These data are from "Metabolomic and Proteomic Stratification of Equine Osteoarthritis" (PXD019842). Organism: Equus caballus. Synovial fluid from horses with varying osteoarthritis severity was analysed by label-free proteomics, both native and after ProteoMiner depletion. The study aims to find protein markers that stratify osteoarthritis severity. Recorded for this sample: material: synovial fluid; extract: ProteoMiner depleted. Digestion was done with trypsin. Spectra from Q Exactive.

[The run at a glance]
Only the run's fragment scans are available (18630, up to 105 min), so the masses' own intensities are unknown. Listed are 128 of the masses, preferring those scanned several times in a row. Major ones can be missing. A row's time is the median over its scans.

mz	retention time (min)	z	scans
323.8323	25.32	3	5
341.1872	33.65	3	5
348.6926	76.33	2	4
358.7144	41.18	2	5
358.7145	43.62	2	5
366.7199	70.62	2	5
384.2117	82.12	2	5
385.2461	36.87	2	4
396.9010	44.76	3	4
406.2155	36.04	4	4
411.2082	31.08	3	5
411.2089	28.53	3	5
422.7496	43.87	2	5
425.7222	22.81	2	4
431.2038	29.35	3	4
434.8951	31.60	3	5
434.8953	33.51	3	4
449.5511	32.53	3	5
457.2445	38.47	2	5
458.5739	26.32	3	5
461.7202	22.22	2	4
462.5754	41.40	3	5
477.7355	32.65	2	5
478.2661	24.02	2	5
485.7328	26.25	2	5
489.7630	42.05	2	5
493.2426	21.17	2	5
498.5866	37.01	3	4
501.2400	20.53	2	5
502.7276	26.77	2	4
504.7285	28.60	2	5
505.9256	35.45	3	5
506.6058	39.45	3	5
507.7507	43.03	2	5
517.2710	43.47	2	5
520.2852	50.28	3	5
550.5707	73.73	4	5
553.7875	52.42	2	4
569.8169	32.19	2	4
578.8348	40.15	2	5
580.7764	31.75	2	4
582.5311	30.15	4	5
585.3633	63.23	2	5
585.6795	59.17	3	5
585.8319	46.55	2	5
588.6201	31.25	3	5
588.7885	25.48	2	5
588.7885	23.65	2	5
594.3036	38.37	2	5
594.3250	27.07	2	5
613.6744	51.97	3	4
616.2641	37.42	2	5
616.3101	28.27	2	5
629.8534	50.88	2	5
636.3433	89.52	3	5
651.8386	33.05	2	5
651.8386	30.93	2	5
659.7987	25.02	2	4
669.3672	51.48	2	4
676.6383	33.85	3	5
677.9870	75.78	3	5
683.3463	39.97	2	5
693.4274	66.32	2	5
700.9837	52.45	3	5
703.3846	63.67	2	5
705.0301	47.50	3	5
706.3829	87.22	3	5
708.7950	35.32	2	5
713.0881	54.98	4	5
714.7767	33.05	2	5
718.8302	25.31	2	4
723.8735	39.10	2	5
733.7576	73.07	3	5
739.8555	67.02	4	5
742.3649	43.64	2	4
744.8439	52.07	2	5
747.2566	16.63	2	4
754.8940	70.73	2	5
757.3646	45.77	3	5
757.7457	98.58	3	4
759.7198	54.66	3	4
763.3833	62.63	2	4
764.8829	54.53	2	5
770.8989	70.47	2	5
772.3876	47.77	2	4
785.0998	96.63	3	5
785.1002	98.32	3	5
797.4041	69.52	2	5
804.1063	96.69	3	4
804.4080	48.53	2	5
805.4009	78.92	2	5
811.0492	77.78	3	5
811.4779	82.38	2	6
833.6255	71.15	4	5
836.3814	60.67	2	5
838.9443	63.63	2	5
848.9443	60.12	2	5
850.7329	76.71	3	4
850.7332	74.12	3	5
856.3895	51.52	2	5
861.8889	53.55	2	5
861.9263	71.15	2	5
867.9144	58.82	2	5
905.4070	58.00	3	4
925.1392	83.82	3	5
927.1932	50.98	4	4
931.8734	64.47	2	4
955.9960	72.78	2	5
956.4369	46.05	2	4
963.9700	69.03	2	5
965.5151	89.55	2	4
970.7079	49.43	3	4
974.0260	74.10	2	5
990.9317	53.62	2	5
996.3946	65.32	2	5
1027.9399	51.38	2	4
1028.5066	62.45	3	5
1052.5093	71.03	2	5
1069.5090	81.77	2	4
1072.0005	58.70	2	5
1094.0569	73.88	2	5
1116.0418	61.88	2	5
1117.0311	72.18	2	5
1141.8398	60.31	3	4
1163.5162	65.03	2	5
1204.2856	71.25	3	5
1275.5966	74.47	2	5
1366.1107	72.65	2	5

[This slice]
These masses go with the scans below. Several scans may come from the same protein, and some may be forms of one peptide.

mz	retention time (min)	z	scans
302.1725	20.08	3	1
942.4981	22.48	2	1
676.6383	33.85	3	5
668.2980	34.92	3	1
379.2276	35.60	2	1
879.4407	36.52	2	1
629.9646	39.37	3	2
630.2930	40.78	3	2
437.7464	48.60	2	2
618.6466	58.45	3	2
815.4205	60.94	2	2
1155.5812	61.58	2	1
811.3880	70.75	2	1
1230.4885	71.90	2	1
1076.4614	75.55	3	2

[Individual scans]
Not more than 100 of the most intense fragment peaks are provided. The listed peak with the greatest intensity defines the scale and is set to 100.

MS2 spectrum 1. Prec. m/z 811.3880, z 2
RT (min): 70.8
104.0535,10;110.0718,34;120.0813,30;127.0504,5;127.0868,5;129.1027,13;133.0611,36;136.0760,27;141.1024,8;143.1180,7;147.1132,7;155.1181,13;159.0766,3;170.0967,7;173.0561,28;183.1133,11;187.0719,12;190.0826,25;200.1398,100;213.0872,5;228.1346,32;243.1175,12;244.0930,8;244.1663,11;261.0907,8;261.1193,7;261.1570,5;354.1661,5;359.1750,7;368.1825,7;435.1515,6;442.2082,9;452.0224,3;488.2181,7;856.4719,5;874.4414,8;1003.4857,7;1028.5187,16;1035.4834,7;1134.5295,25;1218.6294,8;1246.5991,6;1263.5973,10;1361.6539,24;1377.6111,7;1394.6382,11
Fragment assignments:
104.05	imm(M)
120.08	imm(F)
133.06	y1
159.08	internal AD-CO
173.06	y2-NH3
187.07	internal AD
190.08	y2
200.14	a2
228.13	b2
244.09	y3-NH3
261.09	internal ME
261.12	y3
359.18	b3
488.22	b4
856.47	b7
1028.52	b9
1035.48	y10
1263.60	y12
1361.65	b12
1377.61	y13-NH3
1394.64	y13
Shortlist:
#1 NIMEVLRGDFADAGN, confident

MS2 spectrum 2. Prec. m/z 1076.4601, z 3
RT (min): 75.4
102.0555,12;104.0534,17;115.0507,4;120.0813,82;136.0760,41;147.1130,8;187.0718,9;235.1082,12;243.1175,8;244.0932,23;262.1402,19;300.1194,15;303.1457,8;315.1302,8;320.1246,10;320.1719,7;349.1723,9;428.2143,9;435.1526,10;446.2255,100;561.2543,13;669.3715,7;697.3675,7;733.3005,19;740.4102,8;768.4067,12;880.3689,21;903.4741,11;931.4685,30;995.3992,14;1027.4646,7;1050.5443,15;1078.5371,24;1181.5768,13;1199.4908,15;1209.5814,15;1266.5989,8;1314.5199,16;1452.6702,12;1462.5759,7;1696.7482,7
Fragment assignments:
102.06	imm(E)
104.05	imm(M)
115.05	internal GG
120.08	imm(F)
136.08	imm(Y)
147.11	y1
187.07	internal GE
235.11	internal YA
244.09	internal GGE
262.14	y2
300.12	internal DPS
303.15	b2-NH3
315.13	internal GGEA
320.12	internal FDG
320.17	b2
349.17	y3
428.21	y4-H2O
435.15	internal DGFD
446.23	y4
561.25	y5
669.37	a5
697.37	b5
733.30	y7
740.41	a6
768.41	b6
880.37	y8
903.47	a7
931.47	b7
995.40	y9
1050.54	a8
1078.54	b8
1181.58	a9
1199.49	y11
1209.58	b9
1266.60	b10
1314.52	y12
1452.67	b12
Shortlist:
#1 YRLTYAYFMGGEAGDAFDGFDFGDDPSDK, confident

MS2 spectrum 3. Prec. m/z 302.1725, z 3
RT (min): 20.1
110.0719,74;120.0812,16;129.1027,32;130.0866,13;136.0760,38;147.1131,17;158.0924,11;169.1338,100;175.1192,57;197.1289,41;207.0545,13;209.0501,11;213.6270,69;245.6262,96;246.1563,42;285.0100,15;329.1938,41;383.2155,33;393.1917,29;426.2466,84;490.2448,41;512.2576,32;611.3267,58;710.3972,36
Fragment assignments:
110.07	imm(H)
158.09	y1-NH3
175.12	y1
246.16	y2
383.22	y3
512.26	y4
611.33	y5
710.40	y6
Shortlist:
#1 PPVVEHAR, confident

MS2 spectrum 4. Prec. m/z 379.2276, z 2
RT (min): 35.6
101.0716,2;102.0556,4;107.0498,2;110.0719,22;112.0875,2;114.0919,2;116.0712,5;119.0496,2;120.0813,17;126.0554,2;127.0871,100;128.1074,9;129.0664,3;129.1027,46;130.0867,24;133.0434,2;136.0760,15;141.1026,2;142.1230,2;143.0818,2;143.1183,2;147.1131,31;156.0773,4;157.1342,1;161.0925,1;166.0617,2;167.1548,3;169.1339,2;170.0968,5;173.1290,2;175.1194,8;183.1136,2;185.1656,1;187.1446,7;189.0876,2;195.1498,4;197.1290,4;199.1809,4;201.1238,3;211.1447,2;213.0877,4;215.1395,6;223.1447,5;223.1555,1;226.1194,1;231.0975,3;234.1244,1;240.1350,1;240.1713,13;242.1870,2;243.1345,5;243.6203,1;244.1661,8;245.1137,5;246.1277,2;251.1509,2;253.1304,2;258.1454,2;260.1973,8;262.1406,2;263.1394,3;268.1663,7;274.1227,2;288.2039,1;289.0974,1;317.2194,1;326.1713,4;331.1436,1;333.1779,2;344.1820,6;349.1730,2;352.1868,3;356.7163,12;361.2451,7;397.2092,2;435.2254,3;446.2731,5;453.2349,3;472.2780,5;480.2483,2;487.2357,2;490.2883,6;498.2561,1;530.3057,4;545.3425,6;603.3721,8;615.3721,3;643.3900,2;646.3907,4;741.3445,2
Fragment assignments:
129.10	y1-H2O
130.09	y1-NH3
147.11	y1
201.12	a2
242.19	y2-H2O
260.20	y2
326.17	b3
361.25	y3
397.21	b4
480.25	b5-H2O
498.26	b5
Shortlist:
#1 DIPATLK, tentative
#2 LPGETIK, doubtful
The evidence is split between these peptides.

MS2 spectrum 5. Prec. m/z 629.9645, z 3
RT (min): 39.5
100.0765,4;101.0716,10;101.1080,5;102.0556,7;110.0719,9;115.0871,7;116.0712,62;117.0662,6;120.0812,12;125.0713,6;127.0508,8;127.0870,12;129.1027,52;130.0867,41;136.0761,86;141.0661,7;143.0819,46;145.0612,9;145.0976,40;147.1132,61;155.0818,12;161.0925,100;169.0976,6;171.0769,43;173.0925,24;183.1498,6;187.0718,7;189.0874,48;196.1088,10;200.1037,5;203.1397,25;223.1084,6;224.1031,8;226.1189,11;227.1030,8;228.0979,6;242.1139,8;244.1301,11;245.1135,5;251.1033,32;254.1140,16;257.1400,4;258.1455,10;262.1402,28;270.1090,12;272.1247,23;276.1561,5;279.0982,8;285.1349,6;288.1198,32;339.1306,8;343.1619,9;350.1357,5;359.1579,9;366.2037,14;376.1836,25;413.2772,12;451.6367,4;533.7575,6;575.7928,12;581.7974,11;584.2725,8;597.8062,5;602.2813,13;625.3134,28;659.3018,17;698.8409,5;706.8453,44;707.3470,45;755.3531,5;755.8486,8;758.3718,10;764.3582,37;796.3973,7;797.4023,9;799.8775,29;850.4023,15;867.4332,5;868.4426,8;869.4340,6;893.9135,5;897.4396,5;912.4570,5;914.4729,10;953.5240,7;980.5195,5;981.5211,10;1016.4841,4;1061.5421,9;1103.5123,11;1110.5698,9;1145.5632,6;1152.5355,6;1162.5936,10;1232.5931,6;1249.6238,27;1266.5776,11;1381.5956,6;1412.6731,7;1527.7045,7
Fragment assignments:
101.11	imm(K)
102.06	imm(E)
120.08	imm(F)
127.09	internal GP-CO
129.10	y1-H2O
130.09	y1-NH3
136.08	imm(Y)
145.10	internal TA-CO
147.11	y1
155.08	internal GP
161.09	a2
171.08	b2-H2O
173.09	internal TA
187.07	internal AD
189.09	b2
223.11	internal YS-CO
227.10	internal PE
244.13	y2-H2O
245.11	y2-NH3
251.10	internal YS
262.14	y2
270.11	internal TAD-H2O
272.12	b3-H2O
279.10	internal DY
288.12	internal TAD
343.16	b4-H2O
350.14	internal ADY
359.16	y3-NH3
376.18	y3
581.80	y10++
584.27	y5-H2O
602.28	y5
625.31	y11++
659.30	y6
706.85	y12++
707.35	y12++ isotope
755.35	y13-H2O++
755.85	y13-NH3++
758.37	y7
764.36	y13++
799.88	y14++
850.40	y15++
893.91	y16++
897.44	y8-NH3
914.47	y8
1061.54	y9
1145.56	y10-NH3
1162.59	y10
1232.59	y11-NH3
1249.62	y11
1412.67	y12
1527.70	y13
Shortlist:
#1 TSTADYSTFRVGPENDK, confident

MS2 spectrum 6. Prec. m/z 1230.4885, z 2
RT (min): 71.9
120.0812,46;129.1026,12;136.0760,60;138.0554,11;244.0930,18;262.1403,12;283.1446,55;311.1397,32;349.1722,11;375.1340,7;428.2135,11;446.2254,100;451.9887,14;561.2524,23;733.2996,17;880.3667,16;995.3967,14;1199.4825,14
Compared with scan 2, this peptide measures about 767.40 Da lighter. Shared peaks include scan 2's y2, y3, y4, y5, y7, y8, y9 and y11. Shifted by that mass: that scan's b8 to 311.14 (b2 here).
Fragment assignments:
120.08	imm(F)
129.10	y1-H2O
136.08	imm(Y)
244.09	internal GGE
262.14	y2
283.14	a2
311.14	b2
349.17	y3
375.13	internal MGGE
428.21	y4-H2O
446.23	y4
561.25	y5
733.30	y7
880.37	y8
995.40	y9
1199.48	y11
Shortlist:
#1 YFMGGEAGDAFDGFDFGDDPSDK, fairly confident

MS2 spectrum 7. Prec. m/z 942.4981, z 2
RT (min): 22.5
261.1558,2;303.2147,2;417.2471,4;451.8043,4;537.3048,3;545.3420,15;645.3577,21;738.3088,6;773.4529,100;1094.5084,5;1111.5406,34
Fragment assignments:
261.16	b2
773.45	b6
1094.51	y9-NH3
1111.54	y9
Shortlist:
#1 LFEKVREVC[Carbamidomethyl]PNVHEK, tentative

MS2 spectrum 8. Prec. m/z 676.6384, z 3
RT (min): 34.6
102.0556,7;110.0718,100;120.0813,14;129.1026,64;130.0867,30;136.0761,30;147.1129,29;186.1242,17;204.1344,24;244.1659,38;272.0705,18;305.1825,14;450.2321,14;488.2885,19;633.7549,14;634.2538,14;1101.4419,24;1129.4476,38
Fragment assignments:
102.06	imm(E)
110.07	imm(H)
129.10	y1-H2O
130.09	y1-NH3
147.11	y1
186.12	y2-H2O
204.13	y2
272.07	b2
305.18	y3
450.23	y8++
633.75	b10++
634.25	b10++ isotope
1101.44	a9
1129.45	b9
Shortlist:
#1 C[Carbamidomethyl]Q[Ammonia-loss]EPC[Carbamidomethyl]RDTVHIQDTTGK, tentative

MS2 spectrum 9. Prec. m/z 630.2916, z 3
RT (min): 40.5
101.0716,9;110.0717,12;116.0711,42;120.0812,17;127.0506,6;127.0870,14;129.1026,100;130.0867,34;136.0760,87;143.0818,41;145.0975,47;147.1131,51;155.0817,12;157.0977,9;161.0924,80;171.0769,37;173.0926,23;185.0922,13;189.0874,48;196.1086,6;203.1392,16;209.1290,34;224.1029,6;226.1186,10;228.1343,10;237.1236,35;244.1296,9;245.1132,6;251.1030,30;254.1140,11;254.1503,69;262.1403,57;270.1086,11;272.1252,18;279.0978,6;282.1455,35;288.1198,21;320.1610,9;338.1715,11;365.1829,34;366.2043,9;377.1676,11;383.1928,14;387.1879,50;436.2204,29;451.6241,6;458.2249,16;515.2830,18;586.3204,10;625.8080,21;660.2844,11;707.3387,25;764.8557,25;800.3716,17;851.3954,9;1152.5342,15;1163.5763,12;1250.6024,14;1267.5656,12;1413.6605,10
Against scan 5, the neutral mass is about 0.98 Da heavier. Recurring here: scan 5's b2, y1 and y2. Moved by the same mass, divided by the ion's charge: scan 5's y3 to 377.17, y6 to 660.28, y10 to 1163.58, y11 to 1250.60, y11++ to 625.81.
Fragment assignments:
120.08	imm(F)
127.09	internal GP-CO
129.10	y1-H2O
130.09	y1-NH3
136.08	imm(Y)
145.10	internal TA-CO
147.11	y1
155.08	internal GP
157.10	internal VG
161.09	a2
171.08	b2-H2O
173.09	internal TA
189.09	b2
244.13	y2-H2O
245.11	y2-NH3
251.10	internal YS
254.15	internal VGP
262.14	y2
270.11	internal TAD-H2O
272.13	b3-H2O
279.10	internal DY
288.12	internal TAD
377.17	y3
383.19	internal VGPE
458.22	y8++
625.81	y11++
660.28	y6
707.34	y12++
764.86	y13++
800.37	y14++
1163.58	y10
1250.60	y11
1413.66	y12
Shortlist:
#1 TSTADYSTFRVGPEN[Deamidated]DK, confident

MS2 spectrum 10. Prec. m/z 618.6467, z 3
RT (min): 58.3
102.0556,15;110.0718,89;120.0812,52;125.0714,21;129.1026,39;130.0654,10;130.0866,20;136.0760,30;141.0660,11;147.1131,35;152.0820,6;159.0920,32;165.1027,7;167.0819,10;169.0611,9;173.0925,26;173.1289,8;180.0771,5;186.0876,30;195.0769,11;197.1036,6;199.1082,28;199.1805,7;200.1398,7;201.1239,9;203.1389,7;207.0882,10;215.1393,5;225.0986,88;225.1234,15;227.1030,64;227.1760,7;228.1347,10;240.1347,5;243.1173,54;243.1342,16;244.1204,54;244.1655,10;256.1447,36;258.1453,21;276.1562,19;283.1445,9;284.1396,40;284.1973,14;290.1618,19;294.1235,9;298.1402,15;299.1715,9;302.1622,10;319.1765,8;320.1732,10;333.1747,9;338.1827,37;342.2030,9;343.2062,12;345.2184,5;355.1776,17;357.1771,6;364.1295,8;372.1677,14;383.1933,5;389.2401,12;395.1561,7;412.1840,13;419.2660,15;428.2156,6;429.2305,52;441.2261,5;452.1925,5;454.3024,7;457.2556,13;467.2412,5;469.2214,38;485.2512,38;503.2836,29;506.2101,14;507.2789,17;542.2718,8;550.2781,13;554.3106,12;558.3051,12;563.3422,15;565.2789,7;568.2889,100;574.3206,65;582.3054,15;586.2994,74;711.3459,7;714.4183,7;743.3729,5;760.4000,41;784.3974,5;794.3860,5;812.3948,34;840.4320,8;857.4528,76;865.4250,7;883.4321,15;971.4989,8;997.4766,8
Fragment assignments:
102.06	imm(E)
110.07	imm(H)
120.08	imm(F)
129.10	y1-H2O
130.09	y1-NH3
147.11	y1
159.09	imm(W)
173.13	internal SI-CO
186.09	internal AN
197.10	a2
199.11	internal TP
200.14	internal NL-CO
201.12	internal SI
207.09	b2-H2O
215.14	internal LE-CO
225.10	b2
225.12	internal LE-H2O
227.10	internal PE
228.13	internal NL
243.13	internal LE
256.14	internal PW-CO
258.15	y2-H2O
276.16	y2
284.14	internal PW
298.14	internal PEA
299.17	internal ANL
320.17	b3-H2O
333.17	b6-H2O++
338.18	b3
355.18	internal PWA
357.18	internal NLE
372.17	internal WAN
389.24	y3
412.18	internal PEAN
428.22	internal ANLE
429.23	y7++
457.26	a4
467.24	b4-H2O
469.22	internal ANPW
485.25	b4
503.28	y4
558.31	a5
568.29	b5-H2O
574.32	y5
582.31	internal PWANL
586.30	b5
711.35	internal PWANLE
743.37	y6-NH3
760.40	y6
784.40	a7
794.39	b7-H2O
812.39	b7
840.43	y7-NH3
857.45	y7
865.43	b8-H2O
883.43	b8
971.50	y8
997.48	b9
Shortlist:
#1 HSIFTPEANPWANLEK, confident

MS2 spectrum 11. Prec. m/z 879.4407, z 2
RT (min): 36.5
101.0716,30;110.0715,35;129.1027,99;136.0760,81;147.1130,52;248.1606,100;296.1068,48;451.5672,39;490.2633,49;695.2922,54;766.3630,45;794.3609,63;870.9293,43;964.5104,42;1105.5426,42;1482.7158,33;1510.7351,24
Fragment assignments:
101.07	imm(Q)
129.10	y1-H2O
136.08	imm(Y)
147.11	y1
248.16	y2
296.11	a2
490.26	y5
695.29	b5
766.36	a6
794.36	b6
870.93	precursor-NH3++
964.51	y9
1105.54	b9
Shortlist:
#1 C[Carbamidomethyl]YTNRVPLTYGGQTK, fairly confident

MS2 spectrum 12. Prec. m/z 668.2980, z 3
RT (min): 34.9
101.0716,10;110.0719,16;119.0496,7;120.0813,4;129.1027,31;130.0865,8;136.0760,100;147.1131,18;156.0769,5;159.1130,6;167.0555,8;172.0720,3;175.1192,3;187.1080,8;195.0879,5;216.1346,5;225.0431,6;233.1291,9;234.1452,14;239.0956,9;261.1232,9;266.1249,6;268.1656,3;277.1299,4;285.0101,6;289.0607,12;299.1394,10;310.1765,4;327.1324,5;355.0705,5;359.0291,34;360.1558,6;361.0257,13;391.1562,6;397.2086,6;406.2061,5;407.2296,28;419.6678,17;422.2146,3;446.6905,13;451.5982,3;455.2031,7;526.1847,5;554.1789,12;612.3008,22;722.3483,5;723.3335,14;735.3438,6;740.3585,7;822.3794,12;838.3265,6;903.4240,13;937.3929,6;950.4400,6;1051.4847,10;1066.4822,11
Fragment assignments:
101.07	imm(Q)
110.07	imm(H)
129.10	y1-H2O
130.09	y1-NH3
136.08	imm(Y)
147.11	y1
172.07	internal NG
195.09	internal GH
216.13	y2-H2O
234.15	y2
266.12	internal HAG
289.06	b2
299.14	internal YY-CO
327.13	internal YY
391.16	b7++
397.21	y3
419.67	b8++
422.21	internal GHLN
526.18	a5
554.18	b5
612.30	y6
722.35	y7-H2O
723.33	y7-NH3
740.36	y7
838.33	b8
903.42	y8
937.39	b9
1066.48	y9
Shortlist:
#1 C[Trioxidation]HAGHLNGVYYQGGTYSK, fairly confident

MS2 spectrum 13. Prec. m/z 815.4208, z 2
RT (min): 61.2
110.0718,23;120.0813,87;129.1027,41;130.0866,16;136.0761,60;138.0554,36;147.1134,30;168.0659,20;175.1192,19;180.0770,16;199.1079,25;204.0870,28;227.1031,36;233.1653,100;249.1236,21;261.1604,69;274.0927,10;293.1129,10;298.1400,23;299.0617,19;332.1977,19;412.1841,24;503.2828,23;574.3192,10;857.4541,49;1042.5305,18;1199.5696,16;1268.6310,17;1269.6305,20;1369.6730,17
Compared with scan 10, this peptide measures about 224.09 Da lighter. Recurring here: that scan's y1, y4, y5 and y7. Shifted by that mass: that scan's b4 to 261.16 (b2 here).
Fragment assignments:
120.08	imm(F)
129.10	y1-H2O
130.09	y1-NH3
147.11	y1
199.11	internal TP
227.10	internal PE
233.17	a2
249.12	internal FT
261.16	b2
298.14	internal PEA
412.18	internal PEAN
503.28	y4
574.32	y5
857.45	y7
1042.53	y9
1268.63	y11
1269.63	y11 isotope
1369.67	y12
Shortlist:
#1 IFTPEANPWANLEK, confident

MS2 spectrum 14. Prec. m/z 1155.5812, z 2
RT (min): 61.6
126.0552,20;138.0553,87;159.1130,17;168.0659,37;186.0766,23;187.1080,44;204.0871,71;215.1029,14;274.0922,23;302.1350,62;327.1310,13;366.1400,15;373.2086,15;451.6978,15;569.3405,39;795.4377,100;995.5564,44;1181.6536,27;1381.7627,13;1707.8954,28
Fragment assignments:
159.11	a2
187.11	b2
215.10	internal VD
302.14	b3
327.13	internal PDN
569.34	y5
795.44	y7
995.56	y9
1181.65	y11
1381.76	y13
1707.90	y16
Shortlist:
#1 SVDVSDPDNSLSVSIPEPSPLR, fairly confident

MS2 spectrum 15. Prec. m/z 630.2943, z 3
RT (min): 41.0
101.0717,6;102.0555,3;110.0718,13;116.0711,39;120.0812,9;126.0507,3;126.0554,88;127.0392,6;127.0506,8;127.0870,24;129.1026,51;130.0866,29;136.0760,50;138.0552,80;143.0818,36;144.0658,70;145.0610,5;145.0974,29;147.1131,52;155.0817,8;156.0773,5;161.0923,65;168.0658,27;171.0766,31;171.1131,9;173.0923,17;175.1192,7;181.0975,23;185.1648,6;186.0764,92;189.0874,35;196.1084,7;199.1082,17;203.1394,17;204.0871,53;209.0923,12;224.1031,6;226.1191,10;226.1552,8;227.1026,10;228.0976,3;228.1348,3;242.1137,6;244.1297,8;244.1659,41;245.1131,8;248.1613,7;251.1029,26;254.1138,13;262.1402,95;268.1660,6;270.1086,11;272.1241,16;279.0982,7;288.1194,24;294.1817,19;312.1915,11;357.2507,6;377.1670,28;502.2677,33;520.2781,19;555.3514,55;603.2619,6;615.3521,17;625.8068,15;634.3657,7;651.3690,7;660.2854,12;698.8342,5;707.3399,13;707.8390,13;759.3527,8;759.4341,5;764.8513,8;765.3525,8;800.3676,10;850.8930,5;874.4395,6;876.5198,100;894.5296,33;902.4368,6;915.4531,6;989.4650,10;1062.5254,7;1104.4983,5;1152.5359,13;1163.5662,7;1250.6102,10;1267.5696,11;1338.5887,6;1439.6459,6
The same precursor as scan 9. The peaks in common include that scan's y3, y6, y10, y11, y11++, y12++, y13++ and y14++.
Fragment assignments:
102.06	imm(E)
120.08	imm(F)
129.10	y1-H2O
130.09	y1-NH3
136.08	imm(Y)
147.11	y1
161.09	a2
171.08	b2-H2O
189.09	b2
244.13	y2-H2O
245.11	y2-NH3
262.14	y2
270.11	internal TAD-H2O
272.12	b3-H2O
288.12	internal TAD
377.17	y3
603.26	y5
625.81	y11++
660.29	y6
707.34	y12++
707.84	y12++ isotope
759.35	y7
764.85	y13++
765.35	y13++ isotope
800.37	y14++
850.89	y15++
915.45	y8
1062.53	y9
1163.57	y10
1250.61	y11
Shortlist:
#1 TSTADYSTFRVGPEN[Deamidated]DK, confident

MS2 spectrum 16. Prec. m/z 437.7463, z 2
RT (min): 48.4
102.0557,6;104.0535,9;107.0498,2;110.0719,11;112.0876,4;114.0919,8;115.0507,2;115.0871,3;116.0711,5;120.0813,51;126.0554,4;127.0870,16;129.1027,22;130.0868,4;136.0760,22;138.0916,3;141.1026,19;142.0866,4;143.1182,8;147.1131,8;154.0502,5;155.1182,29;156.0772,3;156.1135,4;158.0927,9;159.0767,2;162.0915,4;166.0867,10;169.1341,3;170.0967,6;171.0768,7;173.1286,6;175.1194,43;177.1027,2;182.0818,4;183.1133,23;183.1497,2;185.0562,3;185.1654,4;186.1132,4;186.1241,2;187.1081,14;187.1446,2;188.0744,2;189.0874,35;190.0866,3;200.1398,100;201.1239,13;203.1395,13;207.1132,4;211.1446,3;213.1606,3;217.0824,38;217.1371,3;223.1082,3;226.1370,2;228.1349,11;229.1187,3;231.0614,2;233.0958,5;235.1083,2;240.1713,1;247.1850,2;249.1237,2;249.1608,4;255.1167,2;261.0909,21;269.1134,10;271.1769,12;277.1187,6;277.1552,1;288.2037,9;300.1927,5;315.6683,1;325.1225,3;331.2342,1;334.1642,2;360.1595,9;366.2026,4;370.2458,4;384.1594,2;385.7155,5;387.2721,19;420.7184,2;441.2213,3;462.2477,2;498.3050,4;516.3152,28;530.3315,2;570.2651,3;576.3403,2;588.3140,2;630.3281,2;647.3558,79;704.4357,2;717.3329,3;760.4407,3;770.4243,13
Relative to scan 1, this peptide measures about 747.28 Da lighter. Recurring here: scan 1's b2. Moved by the same mass: scan 1's y10 to 288.20 (y2 here), y12 to 516.32 (y4 here), y13 to 647.36 (y5 here).
Fragment assignments:
102.06	imm(E)
104.05	imm(M)
112.09	imm(R-NH3)
158.09	y1-NH3
175.12	y1
200.14	a2
228.13	b2
271.18	y2-NH3
288.20	y2
315.67	y5-NH3++
360.16	internal MEV
370.25	y3-NH3
387.27	y3
498.31	y4-H2O
516.32	y4
570.27	b5-NH3
630.33	y5-NH3
647.36	y5
760.44	y6
Shortlist:
#1 NIMEVLR, confident

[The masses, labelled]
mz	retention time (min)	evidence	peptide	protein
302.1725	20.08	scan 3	PPVVEHAR	ACAN
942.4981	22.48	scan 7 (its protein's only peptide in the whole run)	LFEKVREVC[Carbamidomethyl]PNVHEK (uncertain)	FAR2, if the peptide is right (rests on one peptide)
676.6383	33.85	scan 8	C[Carbamidomethyl]Q[Ammonia-loss]EPC[Carbamidomethyl]RDTVHIQDTTGK (only a guess)	FGG, if the peptide is right
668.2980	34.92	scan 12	C[Trioxidation]HAGHLNGVYYQGGTYSK	FGG
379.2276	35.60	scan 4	DIPATLK (uncertain)	-
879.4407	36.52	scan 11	C[Carbamidomethyl]YTNRVPLTYGGQTK	Joining chain of multimeric IgA and IgM (A0A9L0RV55)
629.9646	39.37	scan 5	TSTADYSTFRVGPENDK	FGG
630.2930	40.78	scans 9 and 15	TSTADYSTFRVGPEN[Deamidated]DK	FGG
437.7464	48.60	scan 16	NIMEVLR	FGA
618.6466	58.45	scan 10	HSIFTPEANPWANLEK	PLG
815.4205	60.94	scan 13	IFTPEANPWANLEK	PLG
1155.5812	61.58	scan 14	SVDVSDPDNSLSVSIPEPSPLR	ACAN
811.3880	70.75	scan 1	NIMEVLRGDFADAGN	FGA
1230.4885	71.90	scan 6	YFMGGEAGDAFDGFDFGDDPSDK	FGG
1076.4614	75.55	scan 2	YRLTYAYFMGGEAGDAFDGFDFGDDPSDK	FGG

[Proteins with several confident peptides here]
- Scans 1 and 16: 2 peptides of Fibrinogen alpha chain (FGA, A0A3Q2HTG2). These scans cover residues 105-119 of its 733 residues.
- Scans 2, 5, 6, 9, 12 and 15: 4 peptides of Fibrinogen gamma chain (FGG, F6W2Y1). These scans cover residues 290-335 and 372-389 of its 444 residues. Scan 8 may belong here too.
- Scans 3 and 14: 2 peptides of Aggrecan core protein (ACAN, F7C3C6). These scans cover residues 19-40 and 2585-2592 of its 2665 residues.
- Scans 10 and 13: 2 peptides of Plasminogen (PLG, A0A9L0SQ87). These scans cover residues 581-596 of its 878 residues.